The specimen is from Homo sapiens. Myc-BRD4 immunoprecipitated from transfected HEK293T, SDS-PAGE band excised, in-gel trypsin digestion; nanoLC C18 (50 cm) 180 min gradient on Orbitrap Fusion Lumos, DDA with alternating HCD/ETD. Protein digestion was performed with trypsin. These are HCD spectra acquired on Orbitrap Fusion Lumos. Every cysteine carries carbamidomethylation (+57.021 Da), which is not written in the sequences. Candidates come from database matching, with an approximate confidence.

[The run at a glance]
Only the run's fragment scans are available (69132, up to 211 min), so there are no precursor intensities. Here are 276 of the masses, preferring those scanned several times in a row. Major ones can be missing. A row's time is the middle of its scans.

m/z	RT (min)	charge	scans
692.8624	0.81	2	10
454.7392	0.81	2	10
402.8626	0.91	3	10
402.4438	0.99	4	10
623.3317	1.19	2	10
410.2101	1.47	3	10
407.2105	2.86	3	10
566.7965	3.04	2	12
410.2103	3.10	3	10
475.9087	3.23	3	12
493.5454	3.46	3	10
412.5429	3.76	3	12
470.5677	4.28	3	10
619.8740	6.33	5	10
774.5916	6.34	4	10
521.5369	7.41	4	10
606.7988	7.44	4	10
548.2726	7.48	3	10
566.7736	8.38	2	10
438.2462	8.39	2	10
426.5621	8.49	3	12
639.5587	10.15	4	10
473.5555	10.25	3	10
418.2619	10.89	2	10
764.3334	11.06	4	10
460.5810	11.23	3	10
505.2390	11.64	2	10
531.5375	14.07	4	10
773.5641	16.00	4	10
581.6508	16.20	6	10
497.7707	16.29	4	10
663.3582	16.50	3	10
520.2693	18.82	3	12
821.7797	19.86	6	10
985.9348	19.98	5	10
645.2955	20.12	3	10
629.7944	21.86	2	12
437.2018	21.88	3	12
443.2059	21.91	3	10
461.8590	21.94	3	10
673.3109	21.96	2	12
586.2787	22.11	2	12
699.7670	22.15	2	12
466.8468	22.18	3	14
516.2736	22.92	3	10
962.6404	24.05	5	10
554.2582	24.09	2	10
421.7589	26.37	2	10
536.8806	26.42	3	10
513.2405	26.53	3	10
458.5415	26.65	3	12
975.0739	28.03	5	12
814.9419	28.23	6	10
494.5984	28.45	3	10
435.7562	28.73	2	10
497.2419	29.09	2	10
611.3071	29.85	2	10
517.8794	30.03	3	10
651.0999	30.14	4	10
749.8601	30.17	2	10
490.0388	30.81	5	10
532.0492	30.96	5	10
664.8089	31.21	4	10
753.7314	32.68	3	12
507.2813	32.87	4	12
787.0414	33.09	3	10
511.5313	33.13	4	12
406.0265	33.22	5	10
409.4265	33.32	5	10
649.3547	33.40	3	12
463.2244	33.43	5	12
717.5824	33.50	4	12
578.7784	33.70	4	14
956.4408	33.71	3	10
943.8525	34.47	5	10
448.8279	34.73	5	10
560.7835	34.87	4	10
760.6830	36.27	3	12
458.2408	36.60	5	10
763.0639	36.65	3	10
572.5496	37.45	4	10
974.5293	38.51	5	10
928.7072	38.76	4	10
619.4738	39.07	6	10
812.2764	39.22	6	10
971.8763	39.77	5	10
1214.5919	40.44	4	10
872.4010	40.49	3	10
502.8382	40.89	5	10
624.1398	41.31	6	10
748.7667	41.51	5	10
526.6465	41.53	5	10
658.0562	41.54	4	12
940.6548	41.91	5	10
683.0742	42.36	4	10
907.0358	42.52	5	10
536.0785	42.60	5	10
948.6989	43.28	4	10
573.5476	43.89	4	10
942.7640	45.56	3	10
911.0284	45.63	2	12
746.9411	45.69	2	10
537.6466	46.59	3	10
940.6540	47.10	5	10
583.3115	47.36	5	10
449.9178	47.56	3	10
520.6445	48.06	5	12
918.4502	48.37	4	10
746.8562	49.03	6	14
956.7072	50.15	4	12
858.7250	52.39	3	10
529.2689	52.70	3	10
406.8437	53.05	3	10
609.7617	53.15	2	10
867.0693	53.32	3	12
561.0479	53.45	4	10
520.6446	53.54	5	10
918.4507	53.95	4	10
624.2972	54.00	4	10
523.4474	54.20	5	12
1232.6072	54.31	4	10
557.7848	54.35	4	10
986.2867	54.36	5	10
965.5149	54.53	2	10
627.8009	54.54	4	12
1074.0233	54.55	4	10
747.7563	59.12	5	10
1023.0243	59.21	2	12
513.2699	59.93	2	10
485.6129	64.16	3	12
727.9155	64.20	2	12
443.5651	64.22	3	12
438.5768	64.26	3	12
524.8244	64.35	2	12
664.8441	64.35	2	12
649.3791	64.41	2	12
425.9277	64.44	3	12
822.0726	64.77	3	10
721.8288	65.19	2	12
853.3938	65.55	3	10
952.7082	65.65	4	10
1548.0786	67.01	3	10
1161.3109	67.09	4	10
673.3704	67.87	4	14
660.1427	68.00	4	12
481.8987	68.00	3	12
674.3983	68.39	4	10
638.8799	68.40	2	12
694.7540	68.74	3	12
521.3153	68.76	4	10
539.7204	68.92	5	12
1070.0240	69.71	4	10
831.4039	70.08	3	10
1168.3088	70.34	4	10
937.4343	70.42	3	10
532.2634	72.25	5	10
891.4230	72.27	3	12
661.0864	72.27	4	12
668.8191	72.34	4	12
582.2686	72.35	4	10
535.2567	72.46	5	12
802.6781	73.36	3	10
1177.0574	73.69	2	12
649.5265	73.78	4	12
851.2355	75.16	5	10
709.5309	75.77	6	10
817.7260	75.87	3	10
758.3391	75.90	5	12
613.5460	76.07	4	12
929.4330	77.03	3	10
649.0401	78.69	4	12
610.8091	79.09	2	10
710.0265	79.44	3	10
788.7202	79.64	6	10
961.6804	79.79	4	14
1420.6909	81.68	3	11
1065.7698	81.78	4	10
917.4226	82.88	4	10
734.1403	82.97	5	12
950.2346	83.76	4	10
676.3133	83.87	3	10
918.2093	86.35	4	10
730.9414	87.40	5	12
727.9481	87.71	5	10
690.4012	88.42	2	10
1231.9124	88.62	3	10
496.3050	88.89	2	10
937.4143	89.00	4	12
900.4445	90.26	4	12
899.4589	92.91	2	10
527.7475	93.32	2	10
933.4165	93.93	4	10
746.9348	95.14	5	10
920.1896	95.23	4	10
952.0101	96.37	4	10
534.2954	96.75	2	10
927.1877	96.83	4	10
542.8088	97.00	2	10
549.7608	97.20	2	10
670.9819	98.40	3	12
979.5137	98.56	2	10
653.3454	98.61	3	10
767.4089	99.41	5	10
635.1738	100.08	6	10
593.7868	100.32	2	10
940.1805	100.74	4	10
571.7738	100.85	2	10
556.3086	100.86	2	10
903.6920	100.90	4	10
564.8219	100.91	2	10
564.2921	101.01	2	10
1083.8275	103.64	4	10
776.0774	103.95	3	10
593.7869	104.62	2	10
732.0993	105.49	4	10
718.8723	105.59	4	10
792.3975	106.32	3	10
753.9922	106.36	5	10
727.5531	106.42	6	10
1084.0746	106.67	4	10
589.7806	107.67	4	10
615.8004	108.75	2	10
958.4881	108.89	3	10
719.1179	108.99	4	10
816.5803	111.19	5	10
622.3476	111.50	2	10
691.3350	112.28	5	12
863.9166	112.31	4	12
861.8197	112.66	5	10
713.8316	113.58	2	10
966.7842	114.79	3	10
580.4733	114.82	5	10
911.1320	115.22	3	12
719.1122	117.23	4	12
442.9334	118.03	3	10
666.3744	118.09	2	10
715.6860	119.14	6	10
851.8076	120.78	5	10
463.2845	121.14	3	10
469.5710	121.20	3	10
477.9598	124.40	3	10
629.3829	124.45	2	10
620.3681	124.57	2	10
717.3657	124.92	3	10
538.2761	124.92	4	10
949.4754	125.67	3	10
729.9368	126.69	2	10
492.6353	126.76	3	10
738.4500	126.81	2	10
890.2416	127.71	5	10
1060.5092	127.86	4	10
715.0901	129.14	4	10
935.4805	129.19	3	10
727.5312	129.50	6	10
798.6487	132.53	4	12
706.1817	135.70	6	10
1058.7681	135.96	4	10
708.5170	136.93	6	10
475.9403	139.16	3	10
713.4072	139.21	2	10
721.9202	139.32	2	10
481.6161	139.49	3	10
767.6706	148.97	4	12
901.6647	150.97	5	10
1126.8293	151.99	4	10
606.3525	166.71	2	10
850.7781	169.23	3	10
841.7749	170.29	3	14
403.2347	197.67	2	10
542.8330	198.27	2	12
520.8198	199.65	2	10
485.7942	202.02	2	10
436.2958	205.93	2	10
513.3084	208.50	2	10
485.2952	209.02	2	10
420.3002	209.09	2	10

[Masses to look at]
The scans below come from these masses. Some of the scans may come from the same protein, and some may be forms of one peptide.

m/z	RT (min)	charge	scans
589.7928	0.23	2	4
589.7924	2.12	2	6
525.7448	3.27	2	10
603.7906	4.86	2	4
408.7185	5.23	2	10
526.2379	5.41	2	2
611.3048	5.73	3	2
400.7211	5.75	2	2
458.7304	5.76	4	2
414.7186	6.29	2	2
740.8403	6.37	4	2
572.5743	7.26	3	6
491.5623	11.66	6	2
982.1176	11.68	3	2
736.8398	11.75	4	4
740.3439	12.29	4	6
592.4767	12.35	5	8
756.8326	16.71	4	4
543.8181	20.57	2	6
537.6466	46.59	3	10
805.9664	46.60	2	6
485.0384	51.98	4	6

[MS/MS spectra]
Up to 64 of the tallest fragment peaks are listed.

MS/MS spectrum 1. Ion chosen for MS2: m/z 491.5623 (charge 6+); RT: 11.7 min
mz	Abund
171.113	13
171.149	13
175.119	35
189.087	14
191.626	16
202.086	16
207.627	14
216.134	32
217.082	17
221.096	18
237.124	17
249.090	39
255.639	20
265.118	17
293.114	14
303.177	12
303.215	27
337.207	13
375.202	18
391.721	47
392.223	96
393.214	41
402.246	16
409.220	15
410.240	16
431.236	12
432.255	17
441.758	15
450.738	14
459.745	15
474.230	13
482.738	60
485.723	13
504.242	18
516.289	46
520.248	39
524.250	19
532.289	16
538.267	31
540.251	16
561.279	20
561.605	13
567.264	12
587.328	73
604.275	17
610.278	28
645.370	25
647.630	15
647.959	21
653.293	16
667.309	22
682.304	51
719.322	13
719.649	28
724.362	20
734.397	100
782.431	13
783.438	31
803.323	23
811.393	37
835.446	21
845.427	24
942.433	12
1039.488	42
Annotation: 682.304 = y16^3 | 1039.488 = y8 | 393.214 = b4-NH3 | 520.248 = y8^2 | 811.393 = y6 | 175.119 = y1 | 216.134 = b2 | 610.278 = y14^3 | 303.215 = y2 | 724.362 = y5 | 524.250 = y12^3 | 432.255 = y3 | 410.240 = b4 | 653.293 = y15^3 | 207.627 = y3-H2O^2 | 567.264 = y13^3 | 942.433 = y7
Call: SKPPPTYESEEEDKCKPMSYEEKR
Chance of being right: 0.99
Protein: Bromodomain-containing protein 4 (BRD4, O60885)

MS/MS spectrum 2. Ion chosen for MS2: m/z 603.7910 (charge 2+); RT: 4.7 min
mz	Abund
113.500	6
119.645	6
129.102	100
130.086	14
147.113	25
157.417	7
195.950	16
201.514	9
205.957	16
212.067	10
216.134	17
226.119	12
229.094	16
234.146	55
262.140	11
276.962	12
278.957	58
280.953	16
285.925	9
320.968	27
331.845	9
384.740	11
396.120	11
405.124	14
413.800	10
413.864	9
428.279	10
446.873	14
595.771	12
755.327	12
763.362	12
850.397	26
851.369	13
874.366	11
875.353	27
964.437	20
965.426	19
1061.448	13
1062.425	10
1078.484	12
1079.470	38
Annotation: 129.102 = y1-H2O | 234.146 = y2 | 850.397 = y8 | 147.113 = y1 | 964.437 = y9 | 216.134 = y2-H2O | 130.086 = y1-NH3 | 1061.448 = y10-NH3 | 1078.484 = y10 | 226.119 = b2-NH3 | 763.362 = y7 | 874.366 = b8
Call: KNNSS[Formyl]NSNVSK
Chance of being right: 0.40
Lower-ranked matches: KNNSSNS[Formyl]NVSK 0.40
The site of the modification is ambiguous.
Protein: Bromodomain-containing protein 4 (BRD4, O60885)

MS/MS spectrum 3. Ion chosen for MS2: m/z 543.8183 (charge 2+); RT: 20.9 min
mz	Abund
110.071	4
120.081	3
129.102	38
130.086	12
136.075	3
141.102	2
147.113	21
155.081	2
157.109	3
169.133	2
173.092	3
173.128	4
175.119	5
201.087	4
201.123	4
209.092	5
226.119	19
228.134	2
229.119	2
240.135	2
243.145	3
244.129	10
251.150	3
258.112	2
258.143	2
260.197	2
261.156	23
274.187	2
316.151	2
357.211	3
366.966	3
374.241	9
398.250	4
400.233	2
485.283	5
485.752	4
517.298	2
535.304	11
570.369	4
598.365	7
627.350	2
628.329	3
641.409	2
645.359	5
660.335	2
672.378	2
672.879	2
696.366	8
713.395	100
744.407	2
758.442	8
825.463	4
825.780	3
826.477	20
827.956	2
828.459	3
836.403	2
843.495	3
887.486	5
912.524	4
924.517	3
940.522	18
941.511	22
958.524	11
Annotation: 713.395 = b6 | 129.102 = y1-H2O | 261.156 = y2 | 147.113 = y1 | 826.477 = b7 | 940.522 = b8 | 130.086 = y1-NH3 | 535.304 = precursor-NH3^2 | 244.129 = y2-NH3 | 374.241 = y3 | 696.366 = b6-NH3 | 598.365 = b5 | 485.283 = b4 | 912.524 = a8 | 398.250 = b3 | 173.128 = internal LS-CO | 201.123 = internal LS | 570.369 = a5 | 243.145 = b4^2 | 357.211 = y3-NH3 | 316.151 = internal SLD | 228.134 = internal IN | 229.119 = internal LD
Call: RQLSLDINK
Chance of being right: 0.99
Protein: Bromodomain-containing protein 4 (BRD4, O60885) (or a close relative)

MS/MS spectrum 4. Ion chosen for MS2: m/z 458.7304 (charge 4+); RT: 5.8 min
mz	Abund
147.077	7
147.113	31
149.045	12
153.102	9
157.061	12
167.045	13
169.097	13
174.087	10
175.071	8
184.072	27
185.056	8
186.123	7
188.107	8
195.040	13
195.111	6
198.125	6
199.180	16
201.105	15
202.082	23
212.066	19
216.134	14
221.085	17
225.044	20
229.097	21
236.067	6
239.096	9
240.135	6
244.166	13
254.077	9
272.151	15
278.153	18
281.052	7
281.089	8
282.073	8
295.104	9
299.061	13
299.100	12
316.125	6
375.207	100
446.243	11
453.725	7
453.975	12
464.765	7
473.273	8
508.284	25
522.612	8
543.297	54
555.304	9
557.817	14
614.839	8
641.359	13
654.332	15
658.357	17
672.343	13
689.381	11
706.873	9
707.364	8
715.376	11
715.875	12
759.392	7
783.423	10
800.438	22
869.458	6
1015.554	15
Annotation: 375.207 = y3 | 543.297 = y5 | 147.113 = y1 | 184.072 = internal NS-H2O | 508.284 = y9^2 | 202.082 = internal NS | 800.438 = y7 | 212.066 = b2-NH3 | 278.153 = y2 | 658.357 = y12^2 | 1015.554 = y9 | 272.151 = y5^2 | 654.332 = y6-H2O | 557.817 = y10^2 | 216.134 = internal SK | 672.343 = y6 | 169.097 = internal PA | 715.875 = y13^2 M+1 | 157.061 = internal SS-H2O | 299.100 = b3-NH3 | 446.243 = y4 | 715.376 = y13^2 | 174.087 = internal NS-CO | 473.273 = internal SKKE | 175.071 = internal SS | 188.107 = y3^2 | 614.839 = y11^2 | 147.077 = internal SS-CO | 464.765 = y8^2 | 198.125 = internal SK-H2O | 316.125 = b3
Call: NNSSNSNVSKKEPAPMK
Chance of being right: 0.99
Protein: Bromodomain-containing protein 4 (BRD4, O60885)

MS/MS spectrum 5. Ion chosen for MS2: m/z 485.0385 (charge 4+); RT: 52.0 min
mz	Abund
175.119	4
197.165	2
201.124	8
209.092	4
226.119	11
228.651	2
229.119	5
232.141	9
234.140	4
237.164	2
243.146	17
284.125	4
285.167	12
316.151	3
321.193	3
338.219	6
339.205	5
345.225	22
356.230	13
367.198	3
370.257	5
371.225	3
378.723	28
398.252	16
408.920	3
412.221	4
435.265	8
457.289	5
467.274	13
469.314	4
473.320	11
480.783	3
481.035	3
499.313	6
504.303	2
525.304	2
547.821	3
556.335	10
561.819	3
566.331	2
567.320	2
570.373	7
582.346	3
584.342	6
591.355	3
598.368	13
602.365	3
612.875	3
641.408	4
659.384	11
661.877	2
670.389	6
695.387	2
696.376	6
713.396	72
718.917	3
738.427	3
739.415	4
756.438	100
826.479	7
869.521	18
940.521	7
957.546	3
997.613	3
Relative to scan 3, this peptide measures about 850.50 Da heavier. Shared peaks include that scan's b3, b4^2, b5, b6, b7 and b8. Moved by the same mass: scan 3's y1 to 997.613 (y9 here).
Annotation: 756.438 = y7 | 713.396 = b6 | 378.723 = y7^2 | 345.225 = y3 | 869.521 = y8 | 243.146 = b4^2 | 398.252 = b3 | 598.368 = b5 | 356.230 = internal INK | 467.274 = b4-H2O | 285.167 = b2 | 659.384 = y6 | 473.320 = y4 | 556.335 = y10^2 | 232.141 = y2 | 435.265 = y8^2 | 201.124 = internal LS | 826.479 = b7 | 570.373 = a5 | 940.521 = b8 | 670.389 = y12^2 | 499.313 = y9^2 | 229.119 = internal LD | 370.257 = a3 | 739.415 = y7-NH3 | 284.125 = internal PGE | 234.140 = b4-H2O^2 | 469.314 = internal INKL | 175.119 = y1 | 412.221 = internal PGEK | 591.355 = b10^2 | 612.875 = y11^2 | 582.346 = b10-H2O^2 | 547.821 = y10-NH3^2 | 481.035 = precursor-NH3^4 M+1 | 408.920 = y11^3 | 602.365 = y5 | 997.613 = y9 | 316.151 = internal SLD | 321.193 = y6-H2O^2 | 480.783 = precursor-NH3^4 | 738.427 = y7-H2O | 371.225 = y10^3 | 525.304 = internal PGEKL | 237.164 = y4^2 | 661.877 = y12-NH3^2 | 228.651 = y4-NH3^2 | 695.387 = b6-H2O
Call: RQLSLDINKLPGEKLGR
Chance of being right: 0.99
Protein: Bromodomain-containing protein 4 (BRD4, O60885) (or a close relative)

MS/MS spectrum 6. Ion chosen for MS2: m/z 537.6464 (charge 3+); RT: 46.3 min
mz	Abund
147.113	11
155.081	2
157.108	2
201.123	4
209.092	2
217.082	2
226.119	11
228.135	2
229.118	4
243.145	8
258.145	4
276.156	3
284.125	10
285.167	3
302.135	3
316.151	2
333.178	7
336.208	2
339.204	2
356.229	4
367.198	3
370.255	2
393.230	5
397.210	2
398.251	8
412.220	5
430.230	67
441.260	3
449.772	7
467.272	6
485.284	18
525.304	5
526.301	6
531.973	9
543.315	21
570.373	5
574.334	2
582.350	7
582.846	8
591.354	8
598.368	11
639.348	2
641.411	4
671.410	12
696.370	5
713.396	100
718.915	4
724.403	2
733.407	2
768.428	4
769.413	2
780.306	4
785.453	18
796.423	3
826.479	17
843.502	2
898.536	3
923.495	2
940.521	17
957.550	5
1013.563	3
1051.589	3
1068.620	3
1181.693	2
Against scan 5, this peptide measures about 326.21 Da lighter. Recurring here: that scan's b2, b3, b4^2, b5, b6, b7, b8 and b10^2. Moved by the same mass: that scan's y4 to 147.113 (y1 here), y5 to 276.156 (y2 here), y6 to 333.178 (y3 here), y7 to 430.230 (y4 here), y8 to 543.315 (y5 here).
Annotation: 713.396 = b6 | 430.230 = y4 | 543.315 = y5 | 785.453 = y7 | 485.284 = b4 | 826.479 = b7 | 940.521 = b8 | 671.410 = y6 | 598.368 = b5 | 147.113 = y1 | 284.125 = internal PGE | 531.973 = precursor-NH3^3 | 582.846 = b10-NH3^2 | 398.251 = b3 | 243.145 = b4^2 | 591.354 = b10^2 | 582.350 = b10-H2O^2 | 333.178 = y3 | 449.772 = y8^2 | 467.272 = b4-H2O | 526.301 = b9-NH3^2 | 696.370 = b6-NH3 | 393.230 = y7^2 | 412.220 = y4-H2O | 525.304 = y5-H2O | 570.373 = a5 | 768.428 = y7-NH3 | 258.145 = y2-H2O | 201.123 = internal LS | 229.118 = internal LD | 356.229 = internal INK | 718.915 = y13-H2O^2 | 1068.620 = b9 | 1013.563 = y9 | 441.260 = y8-NH3^2 | 276.156 = y2 | 285.167 = b2 | 898.536 = y8 | 1051.589 = b9-NH3 | 336.208 = y6^2 | 397.210 = internal LPGE | 316.151 = y3-NH3 | 155.081 = internal PG | 724.403 = b13-NH3^2 | 228.135 = internal IN | 923.495 = b8-NH3 | 370.255 = a3 | 1181.693 = b10
Call: RQLSLDINKLPGEK
Chance of being right: 0.99
Protein: Bromodomain-containing protein 4 (BRD4, O60885) (or a close relative)

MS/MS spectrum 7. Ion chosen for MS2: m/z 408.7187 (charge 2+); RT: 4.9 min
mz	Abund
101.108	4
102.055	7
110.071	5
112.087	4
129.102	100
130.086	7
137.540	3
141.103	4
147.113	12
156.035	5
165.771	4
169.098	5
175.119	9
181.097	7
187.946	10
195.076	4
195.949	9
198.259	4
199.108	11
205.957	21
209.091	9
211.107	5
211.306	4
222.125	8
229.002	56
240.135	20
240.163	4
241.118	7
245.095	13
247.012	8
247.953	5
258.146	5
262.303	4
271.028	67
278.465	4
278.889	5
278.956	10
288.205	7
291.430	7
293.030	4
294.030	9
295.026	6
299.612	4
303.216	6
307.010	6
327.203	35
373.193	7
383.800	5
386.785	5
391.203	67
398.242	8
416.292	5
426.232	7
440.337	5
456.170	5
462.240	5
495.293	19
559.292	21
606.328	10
Annotation: 129.102 = y1-H2O | 391.203 = y3 | 327.203 = a3 | 559.292 = y5 | 240.135 = b2-H2O | 495.293 = y5-CH4SO | 147.113 = y1 | 606.328 = b6-CH4SO | 398.242 = a4 | 130.086 = y1-NH3 | 241.118 = b2-NH3 | 102.055 = imm E | 373.193 = y3-H2O | 426.232 = b4 | 258.146 = b2 | 462.240 = y4 | 101.108 = a1
Call: KEPAPM[Oxidation]K
Chance of being right: 0.99
Protein: Bromodomain-containing protein 4 (BRD4, O60885)

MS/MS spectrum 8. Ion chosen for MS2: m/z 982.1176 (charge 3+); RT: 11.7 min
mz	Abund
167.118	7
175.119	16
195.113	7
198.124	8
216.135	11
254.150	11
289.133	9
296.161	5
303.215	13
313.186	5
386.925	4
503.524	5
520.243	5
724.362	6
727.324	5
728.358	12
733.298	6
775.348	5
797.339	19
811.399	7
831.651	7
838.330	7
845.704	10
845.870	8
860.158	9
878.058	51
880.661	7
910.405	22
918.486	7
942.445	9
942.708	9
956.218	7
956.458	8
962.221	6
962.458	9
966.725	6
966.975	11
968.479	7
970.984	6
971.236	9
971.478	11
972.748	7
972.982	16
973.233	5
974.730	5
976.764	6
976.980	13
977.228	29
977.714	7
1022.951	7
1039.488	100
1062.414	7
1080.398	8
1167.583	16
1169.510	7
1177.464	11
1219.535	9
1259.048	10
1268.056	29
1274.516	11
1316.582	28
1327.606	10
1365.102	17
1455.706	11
The same neutral mass as scan 1, at another charge and at about the same time. Recurring here: that scan's b2, y1, y2, y5, y6, y7, y8 and y8^2.
Annotation: 1039.488 = y8 | 878.058 = y21^3 | 1268.056 = y20^2 | 1316.582 = y21^2 | 910.405 = y22^3 | 1365.102 = y22^2 | 175.119 = y1 | 1167.583 = y9 | 303.215 = y2 | 728.358 = y11^2 | 1455.706 = y11 | 216.135 = b2 | 254.150 = b5^2 | 1327.606 = y10 | 1259.048 = y20-H2O^2 | 289.133 = internal KC | 942.445 = y7 | 1219.535 = y19^2 | 198.124 = b2-H2O | 811.399 = y6 | 195.113 = internal PP | 167.118 = internal PP-CO | 1022.951 = y16^2 | 724.362 = y5 | 520.243 = y8^2 | 313.186 = b3 | 296.161 = b3-NH3
Call: SKPPPTYESEEEDKCKPMSYEEKR
Chance of being right: 0.99
Protein: Bromodomain-containing protein 4 (BRD4, O60885)

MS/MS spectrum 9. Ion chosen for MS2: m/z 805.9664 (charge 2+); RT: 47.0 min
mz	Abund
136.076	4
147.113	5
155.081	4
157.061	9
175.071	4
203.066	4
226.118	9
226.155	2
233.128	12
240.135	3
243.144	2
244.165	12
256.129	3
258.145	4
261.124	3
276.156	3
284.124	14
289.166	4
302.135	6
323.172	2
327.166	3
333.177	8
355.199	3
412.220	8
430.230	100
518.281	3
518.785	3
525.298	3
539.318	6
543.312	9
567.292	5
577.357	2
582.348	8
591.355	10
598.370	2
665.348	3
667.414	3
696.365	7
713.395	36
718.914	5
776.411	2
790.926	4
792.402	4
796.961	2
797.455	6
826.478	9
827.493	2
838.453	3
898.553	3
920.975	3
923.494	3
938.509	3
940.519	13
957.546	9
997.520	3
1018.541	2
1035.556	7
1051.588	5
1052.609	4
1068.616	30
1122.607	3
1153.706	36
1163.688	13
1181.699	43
Same neutral mass as scan 6, at another charge. The peaks in common include that scan's b9, b10, b10^2, y1, y2, y3, y4 and y5.
Annotation: 430.230 = y4 | 1181.699 = b10 | 713.395 = b6 | 1153.706 = a10 | 1068.616 = b9 | 284.124 = internal PGE | 940.519 = b8 | 1163.688 = b10-H2O | 591.355 = b10^2 | 826.478 = b7 | 543.312 = y5 | 412.220 = y4-H2O | 333.177 = y3 | 582.348 = b10-H2O^2 | 696.365 = b6-NH3 | 797.455 = precursor-NH3^2 | 1051.588 = b9-NH3 | 147.113 = y1 | 718.914 = y13-H2O^2 | 258.145 = y2-H2O | 155.081 = internal PG | 276.156 = y2 | 923.494 = b8-NH3 | 243.144 = internal NK | 598.370 = b5 | 796.961 = precursor-H2O^2
Call: RQLSLDINKLPGEK
Chance of being right: 0.99
Protein: Bromodomain-containing protein 4 (BRD4, O60885) (or a close relative)

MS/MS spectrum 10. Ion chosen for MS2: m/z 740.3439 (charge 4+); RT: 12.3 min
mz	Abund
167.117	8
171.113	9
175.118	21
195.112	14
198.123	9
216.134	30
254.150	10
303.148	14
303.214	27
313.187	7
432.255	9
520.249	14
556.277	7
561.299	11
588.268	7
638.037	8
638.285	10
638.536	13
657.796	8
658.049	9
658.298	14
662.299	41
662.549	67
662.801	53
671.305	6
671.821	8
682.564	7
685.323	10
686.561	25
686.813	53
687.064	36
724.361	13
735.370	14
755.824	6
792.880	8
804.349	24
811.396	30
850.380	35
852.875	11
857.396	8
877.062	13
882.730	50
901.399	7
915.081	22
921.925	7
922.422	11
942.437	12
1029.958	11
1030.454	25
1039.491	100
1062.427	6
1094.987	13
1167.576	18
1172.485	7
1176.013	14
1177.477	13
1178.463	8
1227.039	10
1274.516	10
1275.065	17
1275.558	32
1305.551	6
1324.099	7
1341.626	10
Relative to scan 8, the neutral mass is about 14.02 Da heavier. Shared peaks include scan 8's b5^2, y1, y2, y5, y6, y7, y8 and y8^2. Shifted by that mass, divided by the ion's charge: that scan's y10 to 1341.626, y11^2 to 735.370, y16^2 to 1029.958, y20^2 to 1275.065, y21^3 to 882.730.
Annotation: 1039.491 = y8 | 662.549 = y21^4 M+1 | 662.801 = y10-NH3^2 | 686.813 = y22^4 M+1 | 882.730 = y21^3 | 662.299 = y21^4 | 687.064 = y22^4 M+2 | 850.380 = y20^3 | 1275.558 = y20^2 M+1 | 811.396 = y6 | 216.134 = b2 | 303.214 = y2 | 686.561 = y22^4 | 1030.454 = y16^2 M+1 | 915.081 = y22^3 | 175.118 = y1 | 1275.065 = y20^2 | 303.148 = internal CK[Methyl] | 1176.013 = y18^2 | 735.370 = y11^2 | 195.112 = internal PP | 520.249 = y8^2 | 724.361 = y5 | 942.437 = y7 | 561.299 = y4 | 1029.958 = y16^2 | 922.422 = y14^2 M+1 | 685.323 = internal PPPTYE | 1341.626 = y10 | 254.150 = b5^2 | 432.255 = y3 | 198.123 = b2-H2O | 857.396 = y13^2 | 167.117 = internal PP-CO | 792.880 = y12^2 | 921.925 = y14^2 | 313.187 = b3 | 588.268 = internal PPTYE | 556.277 = internal PPPTY
Call: SKPPPTYESEEEDKCK[Methyl]PMSYEEKR
Chance of being right: 0.65
Lower-ranked matches: SKPPPTYESEEEDK[Methyl]CKPMSYEEKR 0.30
The site of the modification is ambiguous.
Protein: Bromodomain-containing protein 4 (BRD4, O60885)

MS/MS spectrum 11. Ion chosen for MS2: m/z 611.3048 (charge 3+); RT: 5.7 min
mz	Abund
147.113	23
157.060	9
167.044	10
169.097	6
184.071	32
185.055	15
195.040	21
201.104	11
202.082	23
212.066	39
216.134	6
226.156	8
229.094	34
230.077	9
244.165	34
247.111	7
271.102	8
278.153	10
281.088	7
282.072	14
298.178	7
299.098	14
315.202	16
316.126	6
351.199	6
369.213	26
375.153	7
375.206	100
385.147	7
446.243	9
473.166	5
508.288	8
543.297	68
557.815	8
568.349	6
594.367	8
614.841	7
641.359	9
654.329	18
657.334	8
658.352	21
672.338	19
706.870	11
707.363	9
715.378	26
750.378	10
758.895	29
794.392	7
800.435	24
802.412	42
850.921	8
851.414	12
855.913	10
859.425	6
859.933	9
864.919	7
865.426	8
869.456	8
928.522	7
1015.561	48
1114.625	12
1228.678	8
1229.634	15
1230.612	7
Same neutral mass as scan 4, in a different charge state and at about the same time. Recurring here: that scan's y6, y7, y9, y9^2, y10^2, y11^2, y12^2 and y13^2.
Annotation: 375.206 = y3 | 543.297 = y5 | 1015.561 = y9 | 802.412 = y15^2 | 212.066 = b2-NH3 | 229.094 = b2 | 184.071 = internal NS-H2O | 758.895 = y14^2 | 715.378 = y13^2 | 800.435 = y7 | 147.113 = y1 | 202.082 = internal NS | 658.352 = y12^2 | 672.338 = y6 | 654.329 = y6-H2O | 315.202 = internal VSK | 299.098 = b3-NH3 | 1114.625 = y10 | 706.870 = y13-NH3^2 | 278.153 = y2 | 750.378 = y14-NH3^2 | 446.243 = y4 | 859.933 = y16^2 M+1 | 557.815 = y10^2 | 1228.678 = y11 | 508.288 = y9^2 | 850.921 = y16-NH3^2 | 928.522 = y8 | 614.841 = y11^2 | 385.147 = b4-H2O | 859.425 = y16^2 | 169.097 = internal PA | 316.126 = b3 | 216.134 = internal SK
Call: NNSSNSNVSKKEPAPMK
Chance of being right: 0.99
Protein: Bromodomain-containing protein 4 (BRD4, O60885)

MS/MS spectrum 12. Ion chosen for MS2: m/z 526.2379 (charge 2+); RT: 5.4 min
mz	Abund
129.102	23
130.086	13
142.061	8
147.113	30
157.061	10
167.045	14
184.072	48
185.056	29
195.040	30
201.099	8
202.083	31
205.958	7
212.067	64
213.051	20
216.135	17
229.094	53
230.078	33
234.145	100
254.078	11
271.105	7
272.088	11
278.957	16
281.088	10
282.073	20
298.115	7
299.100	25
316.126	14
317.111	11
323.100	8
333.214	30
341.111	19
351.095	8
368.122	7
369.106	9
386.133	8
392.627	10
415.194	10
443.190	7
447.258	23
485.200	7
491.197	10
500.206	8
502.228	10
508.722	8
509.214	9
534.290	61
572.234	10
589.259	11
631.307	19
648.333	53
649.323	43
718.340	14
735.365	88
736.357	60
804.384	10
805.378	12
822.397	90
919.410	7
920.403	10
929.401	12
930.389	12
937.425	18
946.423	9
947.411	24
Annotation: 234.145 = y2 | 822.397 = y8 | 735.365 = y7 | 212.067 = b2-H2O | 534.290 = y5 | 648.333 = y6 | 230.078 = b2 | 202.083 = a2 | 147.113 = y1 | 333.214 = y3 | 299.100 = b3-H2O | 129.102 = y1-H2O | 447.258 = y4 | 213.051 = b2-NH3 | 631.307 = y6-NH3 | 937.425 = y9 | 216.135 = y2-H2O | 316.126 = internal NSN | 718.340 = y7-NH3 | 130.086 = y1-NH3 | 805.378 = y8-NH3 | 317.111 = b3 | 920.403 = y9-NH3 | 415.194 = internal NSNV | 804.384 = y8-H2O | 386.133 = b4-H2O | 298.115 = internal NSN-H2O | 919.410 = y9-H2O
Call: NN[Deamidated]SSNSNVSK
Chance of being right: 0.50
Lower-ranked matches: N[Deamidated]NSSNSNVSK 0.45
The site of the modification is ambiguous.
Protein: Bromodomain-containing protein 4 (BRD4, O60885)

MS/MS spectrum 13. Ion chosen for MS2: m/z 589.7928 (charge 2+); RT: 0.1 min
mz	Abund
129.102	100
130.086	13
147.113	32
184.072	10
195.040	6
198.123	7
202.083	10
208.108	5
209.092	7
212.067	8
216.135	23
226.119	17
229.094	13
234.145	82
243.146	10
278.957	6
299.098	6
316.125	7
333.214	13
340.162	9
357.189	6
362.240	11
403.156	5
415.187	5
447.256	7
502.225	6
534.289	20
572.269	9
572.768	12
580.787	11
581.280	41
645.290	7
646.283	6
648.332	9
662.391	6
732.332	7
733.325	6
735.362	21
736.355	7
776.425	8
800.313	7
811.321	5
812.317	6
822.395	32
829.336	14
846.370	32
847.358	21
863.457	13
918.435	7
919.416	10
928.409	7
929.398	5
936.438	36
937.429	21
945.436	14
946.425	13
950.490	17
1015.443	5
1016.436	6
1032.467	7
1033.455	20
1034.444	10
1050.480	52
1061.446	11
Annotation: 129.102 = y1-H2O | 234.145 = y2 | 1050.480 = y10 | 581.280 = precursor-NH3^2 | 936.438 = y9 | 846.370 = b8 | 147.113 = y1 | 822.395 = y8 | 216.135 = y2-H2O | 735.362 = y7 | 534.289 = y5 | 1033.455 = y10-NH3 | 226.119 = b2-NH3 | 945.436 = b9 | 829.336 = b8-NH3 | 333.214 = y3 | 229.094 = internal NN | 130.086 = y1-NH3 | 580.787 = precursor-H2O^2 | 184.072 = internal NS-H2O | 243.146 = b2 | 919.416 = y9-NH3 | 202.083 = internal NS | 648.332 = y6 | 340.162 = b3-NH3 | 447.256 = y4 | 316.125 = internal NNS | 918.435 = y9-H2O | 928.409 = b9-NH3 | 732.332 = b7 | 1032.467 = b10 | 645.290 = b6 | 357.189 = b3 | 403.156 = internal NNSS | 1015.443 = b10-NH3
Call: KNNSSNSNVSK
Chance of being right: 0.99
Protein: Bromodomain-containing protein 4 (BRD4, O60885)

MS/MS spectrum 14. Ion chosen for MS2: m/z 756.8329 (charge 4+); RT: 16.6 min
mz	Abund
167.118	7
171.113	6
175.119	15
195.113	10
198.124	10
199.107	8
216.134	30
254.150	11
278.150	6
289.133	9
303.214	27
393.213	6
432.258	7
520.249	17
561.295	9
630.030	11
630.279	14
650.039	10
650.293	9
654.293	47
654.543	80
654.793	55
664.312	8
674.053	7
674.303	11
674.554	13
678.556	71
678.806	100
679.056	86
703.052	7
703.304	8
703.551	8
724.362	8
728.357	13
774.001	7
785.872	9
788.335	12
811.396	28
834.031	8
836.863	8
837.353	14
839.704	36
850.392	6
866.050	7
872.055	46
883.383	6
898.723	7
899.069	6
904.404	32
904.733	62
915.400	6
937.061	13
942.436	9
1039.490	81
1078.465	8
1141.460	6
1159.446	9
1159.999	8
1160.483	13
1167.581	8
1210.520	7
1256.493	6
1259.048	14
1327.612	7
Compared with scan 8, this peptide measures about 79.97 Da heavier. The peaks in common include that scan's y5, y6, y7, y8, y8^2, y9, y10 and y11^2. Shifted by that mass, divided by the ion's charge: scan 8's y22^3 to 937.061.
Annotation: 678.806 = b12-H3PO4^2 | 1039.490 = y8 | 216.134 = b2 | 811.396 = y6 | 303.214 = y2 | 520.249 = y8^2 | 175.119 = y1 | 1259.048 = y20-H3PO4^2 | 728.357 = y11^2 | 937.061 = y22^3 | 254.150 = b5^2 | 198.124 = b2-H2O | 942.436 = y7 | 785.872 = y12^2 | 561.295 = y4 | 1159.999 = y18-H3PO4^2 | 703.304 = y22^4 M+1 | 1078.465 = y17-H3PO4^2 | 703.551 = y22^4 M+2 | 1167.581 = y9 | 199.107 = b2-NH3 | 724.362 = y5 | 664.312 = y10^2 | 703.052 = y22^4 | 1210.520 = y19-H3PO4^2 | 432.258 = y3 | 1327.612 = y10 | 850.392 = y13^2 | 393.213 = b4-NH3
Call: SKPPPTYES[Phospho]EEEDKCKPMSYEEKR
Chance of being right: 0.90
Lower-ranked matches: SKPPPT[Phospho]YESEEEDKCKPMSYEEKR 0.05
The site of the modification is ambiguous.
Protein: Bromodomain-containing protein 4 (BRD4, O60885)

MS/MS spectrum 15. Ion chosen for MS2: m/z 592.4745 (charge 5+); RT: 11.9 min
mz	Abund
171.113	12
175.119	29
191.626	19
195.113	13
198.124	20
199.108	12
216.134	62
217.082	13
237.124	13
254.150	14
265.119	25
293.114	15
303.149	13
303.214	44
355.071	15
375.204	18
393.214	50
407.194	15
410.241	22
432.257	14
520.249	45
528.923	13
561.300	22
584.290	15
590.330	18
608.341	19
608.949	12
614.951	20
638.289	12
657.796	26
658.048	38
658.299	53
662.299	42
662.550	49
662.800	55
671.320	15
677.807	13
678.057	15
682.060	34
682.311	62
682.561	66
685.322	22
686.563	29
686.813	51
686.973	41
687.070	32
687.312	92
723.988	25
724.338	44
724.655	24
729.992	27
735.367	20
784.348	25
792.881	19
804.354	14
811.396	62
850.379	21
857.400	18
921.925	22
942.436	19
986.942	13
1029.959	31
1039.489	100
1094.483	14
Against scan 8, the neutral mass is about 14.01 Da heavier. The peaks in common include scan 8's b2, b5^2, y1, y2, y6, y7, y8 and y8^2. Shifted by that mass, divided by the ion's charge: that scan's y11^2 to 735.367, y16^2 to 1029.959.
Annotation: 1039.489 = y8 | 687.312 = y16^3 M+1 | 216.134 = b2 | 811.396 = y6 | 662.800 = y10-NH3^2 | 393.214 = b4-NH3 | 520.249 = y8^2 | 303.214 = y2 | 686.973 = y16^3 | 1029.959 = y16^2 | 175.119 = y1 | 729.992 = y17^3 | 265.119 = internal TY | 784.348 = y18^3 | 410.241 = b4 | 921.925 = y14^2 | 685.322 = internal PPPTYE | 561.300 = y4 | 850.379 = y20^3 | 735.367 = y11^2 | 198.124 = b2-H2O | 614.951 = y14^3 | 792.881 = y12^2 | 608.341 = b6 | 942.436 = y7 | 857.400 = y13^2 | 590.330 = b6-H2O | 293.114 = internal YE | 671.320 = y10^2 | 1094.483 = y17^2 | 432.257 = y3 | 254.150 = b5^2 | 237.124 = internal TY-CO | 217.082 = internal ES | 303.149 = internal CK[Methyl] | 528.923 = y12^3 | 195.113 = internal PP | 199.108 = b2-NH3
Call: SKPPPTYESEEEDKCK[Methyl]PMSYEEKR
Chance of being right: 0.80
Lower-ranked matches: SKPPPTYESEEEDK[Methyl]CKPMSYEEKR 0.15
The site of the modification is ambiguous.
Protein: Bromodomain-containing protein 4 (BRD4, O60885)

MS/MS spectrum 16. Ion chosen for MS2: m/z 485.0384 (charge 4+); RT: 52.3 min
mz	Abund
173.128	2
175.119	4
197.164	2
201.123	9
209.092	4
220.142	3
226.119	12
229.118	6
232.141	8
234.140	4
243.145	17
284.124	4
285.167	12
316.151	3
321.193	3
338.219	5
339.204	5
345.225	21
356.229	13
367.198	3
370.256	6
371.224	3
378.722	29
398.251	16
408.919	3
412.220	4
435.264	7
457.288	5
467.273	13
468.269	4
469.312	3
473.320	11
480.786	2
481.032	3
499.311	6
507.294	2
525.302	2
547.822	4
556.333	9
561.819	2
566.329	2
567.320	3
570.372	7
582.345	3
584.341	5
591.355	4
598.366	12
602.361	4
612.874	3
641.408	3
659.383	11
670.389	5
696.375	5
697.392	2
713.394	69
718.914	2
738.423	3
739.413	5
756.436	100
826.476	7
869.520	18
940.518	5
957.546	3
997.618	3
The same precursor as scan 5 and at about the same time. Recurring here: that scan's y8^2, y9, y9^2, y10^2, y10^3, y11^2, y11^3 and y12^2.
Annotation: 756.436 = y7 | 713.394 = b6 | 378.722 = y7^2 | 345.225 = y3 | 869.520 = y8 | 243.145 = b4^2 | 398.251 = b3 | 467.273 = b4-H2O | 356.229 = internal INK | 598.366 = b5 | 285.167 = b2 | 473.320 = y4 | 659.383 = y6 | 201.123 = internal LS | 556.333 = y10^2 | 232.141 = y2 | 435.264 = y8^2 | 570.372 = a5 | 826.476 = b7 | 370.256 = a3 | 499.311 = y9^2 | 229.118 = internal LD | 940.518 = b8 | 670.389 = y12^2 | 739.413 = y7-NH3 | 412.220 = internal PGEK | 284.124 = internal PGE | 547.822 = y10-NH3^2 | 175.119 = y1 | 234.140 = b4-H2O^2 | 591.355 = b10^2 | 602.361 = y5 | 582.345 = b10-H2O^2 | 469.312 = internal INKL | 738.423 = y7-H2O | 321.193 = y6-H2O^2 | 612.874 = y11^2 | 316.151 = internal SLD | 408.919 = y11^3 | 371.224 = y10^3 | 997.618 = y9 | 173.128 = internal LS-CO | 480.786 = precursor-NH3^4 | 525.302 = internal PGEKL
Call: RQLSLDINKLPGEKLGR
Chance of being right: 0.99
Protein: Bromodomain-containing protein 4 (BRD4, O60885) (or a close relative)

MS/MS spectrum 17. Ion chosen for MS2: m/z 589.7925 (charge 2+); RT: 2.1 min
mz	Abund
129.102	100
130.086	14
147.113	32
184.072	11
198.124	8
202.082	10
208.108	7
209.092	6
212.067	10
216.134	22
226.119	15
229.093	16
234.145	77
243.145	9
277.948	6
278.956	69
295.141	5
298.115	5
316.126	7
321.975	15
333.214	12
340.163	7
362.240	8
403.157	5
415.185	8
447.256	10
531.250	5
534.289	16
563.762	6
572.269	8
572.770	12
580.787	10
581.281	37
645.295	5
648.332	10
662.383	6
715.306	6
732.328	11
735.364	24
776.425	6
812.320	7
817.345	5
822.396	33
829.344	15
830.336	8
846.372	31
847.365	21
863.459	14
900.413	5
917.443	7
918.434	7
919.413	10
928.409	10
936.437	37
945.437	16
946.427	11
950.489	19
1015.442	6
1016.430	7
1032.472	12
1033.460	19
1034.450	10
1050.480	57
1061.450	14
Same precursor as scan 13, but 2 min later. The peaks in common include scan 13's y3, y4, y5, y6, y7, y8, y9 and y10.
Annotation: 129.102 = y1-H2O | 234.145 = y2 | 1050.480 = y10 | 581.281 = precursor-NH3^2 | 936.437 = y9 | 822.396 = y8 | 147.113 = y1 | 846.372 = b8 | 735.364 = y7 | 216.134 = y2-H2O | 1033.460 = y10-NH3 | 945.437 = b9 | 229.093 = internal NN | 534.289 = y5 | 829.344 = b8-NH3 | 226.119 = b2-NH3 | 130.086 = y1-NH3 | 333.214 = y3 | 1032.472 = b10 | 732.328 = b7 | 184.072 = internal NS-H2O | 648.332 = y6 | 202.082 = internal NS | 580.787 = precursor-H2O^2 | 928.409 = b9-NH3 | 447.256 = y4 | 919.413 = y9-NH3 | 243.145 = b2 | 340.163 = b3-NH3 | 918.434 = y9-H2O | 917.443 = a9 | 316.126 = internal NNS | 715.306 = b7-NH3 | 1015.442 = b10-NH3 | 298.115 = internal NNS-H2O | 403.157 = internal NNSS | 645.295 = b6 | 531.250 = b5
Call: KNNSSNSNVSK
Chance of being right: 0.99
Protein: Bromodomain-containing protein 4 (BRD4, O60885)

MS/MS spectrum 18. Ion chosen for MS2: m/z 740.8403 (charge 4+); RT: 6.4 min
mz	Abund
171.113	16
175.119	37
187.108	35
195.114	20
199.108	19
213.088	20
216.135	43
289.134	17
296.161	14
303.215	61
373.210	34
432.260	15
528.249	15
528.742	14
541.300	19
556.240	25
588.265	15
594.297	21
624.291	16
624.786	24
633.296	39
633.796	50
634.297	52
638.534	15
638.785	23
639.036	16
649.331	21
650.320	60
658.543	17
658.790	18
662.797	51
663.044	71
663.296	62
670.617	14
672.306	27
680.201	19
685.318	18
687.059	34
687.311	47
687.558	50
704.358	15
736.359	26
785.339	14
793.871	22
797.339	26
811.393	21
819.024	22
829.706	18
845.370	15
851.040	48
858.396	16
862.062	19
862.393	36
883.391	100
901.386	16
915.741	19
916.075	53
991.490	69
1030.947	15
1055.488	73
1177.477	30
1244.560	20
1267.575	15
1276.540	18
Against scan 8, the neutral mass is about 16.00 Da heavier. Shared peaks include that scan's b2, y1, y2 and y6. Moved by the same mass, divided by the ion's charge: scan 8's y8 to 1055.488, y8^2 to 528.249, y11^2 to 736.359, y16^2 to 1030.947, y21^3 to 883.391.
Annotation: 883.391 = y21^3 | 1055.488 = y8 | 663.044 = y21^4 M+1 | 991.490 = y8-CH4SO | 663.296 = y10-H2O^2 | 303.215 = y2 | 916.075 = y22^3 M+1 | 662.797 = y21^4 | 687.558 = y22^4 M+2 | 851.040 = y20^3 | 687.311 = y22^4 M+1 | 216.135 = b2 | 175.119 = y1 | 687.059 = y22^4 | 672.306 = y10^2 | 736.359 = y11^2 | 793.871 = y12^2 | 811.393 = y6 | 915.741 = y22^3 | 199.108 = b2-NH3 | 685.318 = internal PPPTYE | 858.396 = y13^2 | 588.265 = internal PPTYE | 1030.947 = y16^2 | 704.358 = y11-CH4SO^2 | 528.249 = y8^2 | 432.260 = y3 | 296.161 = b3-NH3
Call: SKPPPTYESEEEDKCKPM[Oxidation]SYEEKR
Chance of being right: 0.99
Protein: Bromodomain-containing protein 4 (BRD4, O60885)

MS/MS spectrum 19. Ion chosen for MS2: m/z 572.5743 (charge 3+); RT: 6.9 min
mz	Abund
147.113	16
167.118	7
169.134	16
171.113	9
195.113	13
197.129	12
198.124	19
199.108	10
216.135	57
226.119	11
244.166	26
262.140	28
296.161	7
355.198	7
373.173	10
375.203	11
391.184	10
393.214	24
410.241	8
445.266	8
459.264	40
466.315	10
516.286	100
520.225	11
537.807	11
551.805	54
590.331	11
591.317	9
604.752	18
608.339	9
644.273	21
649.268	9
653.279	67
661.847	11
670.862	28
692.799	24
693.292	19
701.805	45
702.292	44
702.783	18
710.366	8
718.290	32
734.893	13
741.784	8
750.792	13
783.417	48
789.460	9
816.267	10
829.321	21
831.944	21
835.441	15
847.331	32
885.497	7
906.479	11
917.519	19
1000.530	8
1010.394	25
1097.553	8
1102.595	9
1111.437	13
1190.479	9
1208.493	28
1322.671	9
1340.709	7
Annotation: 653.279 = y11-H3PO4^2 | 216.135 = b2 | 701.805 = y12-H3PO4^2 | 847.331 = y7-H3PO4 | 718.290 = y6-H3PO4 | 262.140 = y2 | 1208.493 = y10-H3PO4 | 1010.394 = y8-H3PO4 | 393.214 = b4-NH3 | 198.124 = b2-H2O | 604.752 = y10-H3PO4^2 | 147.113 = y1 | 1111.437 = y9-H3PO4 | 195.113 = internal PP | 750.792 = y12^2 | 520.225 = y4 | 590.331 = b6-H2O | 391.184 = y3 | 816.267 = y6 | 199.108 = b2-NH3 | 373.173 = y3-H2O | 591.317 = b6-NH3 | 608.339 = b6 | 649.268 = y5 | 410.241 = b4 | 741.784 = y12-H2O^2 | 296.161 = b3-NH3 | 167.118 = internal PP-CO
Call: SKPPPTYES[Phospho]EEEDK
Chance of being right: 0.99
Protein: Bromodomain-containing protein 4 (BRD4, O60885)

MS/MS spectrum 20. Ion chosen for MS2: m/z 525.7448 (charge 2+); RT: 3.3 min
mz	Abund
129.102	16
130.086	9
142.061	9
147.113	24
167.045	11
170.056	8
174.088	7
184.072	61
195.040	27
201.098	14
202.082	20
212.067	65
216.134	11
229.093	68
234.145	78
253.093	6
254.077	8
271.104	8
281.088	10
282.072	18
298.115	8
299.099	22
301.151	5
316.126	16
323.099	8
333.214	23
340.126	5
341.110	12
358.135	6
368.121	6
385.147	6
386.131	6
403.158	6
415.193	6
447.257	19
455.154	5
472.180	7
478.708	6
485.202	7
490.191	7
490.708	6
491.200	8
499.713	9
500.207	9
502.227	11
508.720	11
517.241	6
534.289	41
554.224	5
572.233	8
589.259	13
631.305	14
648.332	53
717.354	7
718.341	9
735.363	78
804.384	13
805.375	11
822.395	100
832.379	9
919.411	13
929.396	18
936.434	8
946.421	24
Relative to scan 17, this peptide measures about 128.10 Da lighter. The peaks in common include that scan's y2, y3, y4, y5, y6, y7, y8 and y9. Shifted by that mass: that scan's b5 to 403.158 (b4 here).
Annotation: 822.395 = y8 | 234.145 = y2 | 735.363 = y7 | 229.093 = b2 | 212.067 = b2-NH3 | 184.072 = internal NS-H2O | 648.332 = y6 | 534.289 = y5 | 147.113 = y1 | 333.214 = y3 | 299.099 = b3-NH3 | 202.082 = internal NS | 447.257 = y4 | 129.102 = y1-H2O | 316.126 = b3 | 631.305 = y6-NH3 | 201.098 = a2 | 919.411 = y9-NH3 | 804.384 = y8-H2O | 805.375 = y8-NH3 | 216.134 = y2-H2O | 718.341 = y7-NH3 | 130.086 = y1-NH3 | 298.115 = b3-H2O | 936.434 = y9 | 717.354 = y7-H2O | 174.088 = internal NS-CO | 385.147 = b4-H2O | 403.158 = b4 | 386.131 = b4-NH3 | 415.193 = internal NSNV | 301.151 = internal SNV
Call: NNSSNSNVSK
Chance of being right: 0.99
Protein: Bromodomain-containing protein 4 (BRD4, O60885)

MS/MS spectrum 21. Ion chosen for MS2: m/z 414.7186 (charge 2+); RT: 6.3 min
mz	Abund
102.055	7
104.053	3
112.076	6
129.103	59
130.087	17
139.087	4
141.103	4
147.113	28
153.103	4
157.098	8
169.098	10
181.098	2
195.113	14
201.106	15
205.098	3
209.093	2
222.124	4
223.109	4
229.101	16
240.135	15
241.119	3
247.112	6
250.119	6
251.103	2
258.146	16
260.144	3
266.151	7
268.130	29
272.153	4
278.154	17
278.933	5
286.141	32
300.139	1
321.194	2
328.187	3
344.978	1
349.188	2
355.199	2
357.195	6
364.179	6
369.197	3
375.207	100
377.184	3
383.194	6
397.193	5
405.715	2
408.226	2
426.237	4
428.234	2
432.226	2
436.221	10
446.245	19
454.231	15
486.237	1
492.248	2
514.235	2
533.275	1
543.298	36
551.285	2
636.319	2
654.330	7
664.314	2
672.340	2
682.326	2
Against scan 4, the neutral mass is about 1003.47 Da lighter. Recurring here: scan 4's y1, y2, y3, y4, y5, y5^2 and y6.
Annotation: 375.207 = y3 | 129.103 = a1 | 543.298 = y5 | 286.141 = b2 | 268.130 = b2-H2O | 147.113 = y1 | 446.245 = y4 | 278.154 = y2 | 130.087 = y1-NH3 | 258.146 = a2 | 229.101 = internal PM | 454.231 = b4 | 201.106 = internal PM-CO | 169.098 = internal PA | 436.221 = b4-H2O | 157.098 = b1 | 266.151 = internal PAP | 654.330 = y6-H2O | 102.055 = imm E | 357.195 = y3-H2O | 383.194 = b3 | 397.193 = internal PAPM | 141.103 = internal PA-CO | 426.237 = a4 | 272.153 = y5^2 | 104.053 = imm M | 260.144 = y2-H2O | 428.234 = y4-H2O | 405.715 = precursor-H2O^2 | 551.285 = b5 | 664.314 = b6-H2O | 355.199 = a3 | 672.340 = y6 | 682.326 = b6 | 533.275 = b5-H2O | 300.139 = internal APM
Call: [Formyl]-KEPAPMK
Chance of being right: 0.90
Protein: Bromodomain-containing protein 4 (BRD4, O60885)

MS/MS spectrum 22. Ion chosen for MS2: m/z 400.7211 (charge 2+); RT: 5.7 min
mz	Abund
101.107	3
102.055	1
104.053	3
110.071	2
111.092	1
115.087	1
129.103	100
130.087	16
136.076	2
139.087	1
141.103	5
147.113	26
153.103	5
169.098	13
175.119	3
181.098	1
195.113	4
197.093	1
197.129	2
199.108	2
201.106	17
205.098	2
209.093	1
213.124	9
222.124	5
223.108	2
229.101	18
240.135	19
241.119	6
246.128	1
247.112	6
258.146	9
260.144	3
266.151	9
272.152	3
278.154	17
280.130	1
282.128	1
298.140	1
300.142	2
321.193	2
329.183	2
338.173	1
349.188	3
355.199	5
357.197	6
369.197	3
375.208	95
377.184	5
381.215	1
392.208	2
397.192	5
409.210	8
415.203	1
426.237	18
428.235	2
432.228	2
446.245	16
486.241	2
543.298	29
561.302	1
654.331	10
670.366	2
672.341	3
Against scan 7, this peptide measures about 16.00 Da lighter. Shared peaks include that scan's b2, b4 and y1. Shifted by that mass: scan 7's y3 to 375.208, y4 to 446.245, y5 to 543.298.
Annotation: 129.103 = y1-H2O | 375.208 = y3 | 543.298 = y5 | 147.113 = y1 | 240.135 = b2-H2O | 229.101 = internal PM | 426.237 = b4 | 201.106 = internal PM-CO | 278.154 = y2 | 446.245 = y4 | 130.087 = y1-NH3 | 169.098 = internal PA | 654.331 = b6 | 258.146 = b2 | 266.151 = internal PAP | 409.210 = b4-NH3 | 241.119 = b2-NH3 | 357.197 = y3-H2O | 397.192 = internal PAPM | 141.103 = internal PA-CO | 355.199 = b3 | 272.152 = y5^2 | 104.053 = imm M | 101.107 = a1 | 260.144 = y2-H2O | 672.341 = y6 | 428.235 = y4-H2O | 392.208 = precursor-NH3^2 | 102.055 = imm E | 338.173 = b3-NH3 | 280.130 = internal EPA-H2O | 298.140 = internal EPA
Call: KEPAPMK
Chance of being right: 0.99
Protein: Bromodomain-containing protein 4 (BRD4, O60885)

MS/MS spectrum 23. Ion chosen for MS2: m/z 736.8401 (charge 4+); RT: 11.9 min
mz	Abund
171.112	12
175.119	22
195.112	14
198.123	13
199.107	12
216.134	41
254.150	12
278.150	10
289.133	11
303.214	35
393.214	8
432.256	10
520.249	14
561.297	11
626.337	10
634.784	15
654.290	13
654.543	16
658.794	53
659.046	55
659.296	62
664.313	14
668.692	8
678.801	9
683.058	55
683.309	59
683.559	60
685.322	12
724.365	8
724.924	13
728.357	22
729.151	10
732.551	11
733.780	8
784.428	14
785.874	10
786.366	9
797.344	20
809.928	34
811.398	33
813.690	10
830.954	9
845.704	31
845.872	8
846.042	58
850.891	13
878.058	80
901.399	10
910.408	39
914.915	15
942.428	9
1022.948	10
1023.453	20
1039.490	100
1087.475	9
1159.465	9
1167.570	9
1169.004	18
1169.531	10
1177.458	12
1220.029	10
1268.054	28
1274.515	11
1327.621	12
Same neutral mass as scan 8, at another charge and at about the same time. The peaks in common include that scan's y8^2, y9, y10, y11^2, y16^2, y20^2, y21^3 and y22^3.
Annotation: 1039.490 = y8 | 878.058 = y21^3 | 659.296 = y21^4 M+2 | 683.559 = y22^4 M+2 | 683.309 = y22^4 M+1 | 846.042 = y20^3 M+1 | 683.058 = y22^4 | 659.046 = y21^4 M+1 | 658.794 = y21^4 | 216.134 = b2 | 910.408 = y22^3 | 303.214 = y2 | 811.398 = y6 | 845.704 = y20^3 | 1268.054 = y20^2 | 728.357 = y11^2 | 175.119 = y1 | 1023.453 = y16^2 M+1 | 1169.004 = y18^2 | 914.915 = y14^2 | 664.313 = y10^2 | 195.112 = internal PP | 520.249 = y8^2 | 198.123 = b2-H2O | 685.322 = internal PPPTYE | 254.150 = b5^2 | 199.107 = b2-NH3 | 1327.621 = y10 | 289.133 = internal KC | 561.297 = y4 | 1022.948 = y16^2 | 785.874 = y12^2 | 432.256 = y3 | 1087.475 = y17^2 | 678.801 = b12-H2O^2 | 942.428 = y7 | 1167.570 = y9 | 724.365 = y5 | 393.214 = b4-NH3
Call: SKPPPTYESEEEDKCKPMSYEEKR
Chance of being right: 0.99
Protein: Bromodomain-containing protein 4 (BRD4, O60885)

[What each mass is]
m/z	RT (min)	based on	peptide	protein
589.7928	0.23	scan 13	KNNSSNSNVSK	BRD4
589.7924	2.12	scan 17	KNNSSNSNVSK	BRD4
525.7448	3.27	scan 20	NNSSNSNVSK	BRD4
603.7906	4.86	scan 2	KNNSS[Formyl]NSNVSK (site uncertain)	BRD4
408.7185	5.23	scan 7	KEPAPM[Oxidation]K	BRD4
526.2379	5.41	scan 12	NN[Deamidated]SSNSNVSK (site uncertain)	BRD4
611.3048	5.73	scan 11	NNSSNSNVSKKEPAPMK	BRD4
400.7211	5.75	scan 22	KEPAPMK	BRD4
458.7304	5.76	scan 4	NNSSNSNVSKKEPAPMK	BRD4
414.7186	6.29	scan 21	[Formyl]-KEPAPMK	BRD4
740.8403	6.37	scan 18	SKPPPTYESEEEDKCKPM[Oxidation]SYEEKR	BRD4
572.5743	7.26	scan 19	SKPPPTYES[Phospho]EEEDK	BRD4
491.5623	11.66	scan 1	SKPPPTYESEEEDKCKPMSYEEKR	BRD4
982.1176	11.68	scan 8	SKPPPTYESEEEDKCKPMSYEEKR	BRD4
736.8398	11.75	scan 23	SKPPPTYESEEEDKCKPMSYEEKR	BRD4
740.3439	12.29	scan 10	SKPPPTYESEEEDKCK[Methyl]PMSYEEKR (site uncertain)	BRD4
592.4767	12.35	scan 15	SKPPPTYESEEEDKCK[Methyl]PMSYEEKR (site uncertain)	BRD4
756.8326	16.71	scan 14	SKPPPTYES[Phospho]EEEDKCKPMSYEEKR (site uncertain)	BRD4
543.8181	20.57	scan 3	RQLSLDINK	BRD4 (or a close relative)
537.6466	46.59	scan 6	RQLSLDINKLPGEK	BRD4 (or a close relative)
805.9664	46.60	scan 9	RQLSLDINKLPGEK	BRD4 (or a close relative)
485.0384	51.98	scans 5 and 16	RQLSLDINKLPGEKLGR	BRD4 (or a close relative)

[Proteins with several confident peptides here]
- Scans 1, 2, 3, 4, 5, 6, 7, 8, 9, 10, 11, 12, 13, 14, 15, 16, 17, 18, 19, 20, 21, 22 and 23: 9 peptides of Bromodomain-containing protein 4 (BRD4, O60885). These scans cover residues 575-632 of its 1362 residues. 3 of the peptides could also come from a close relative.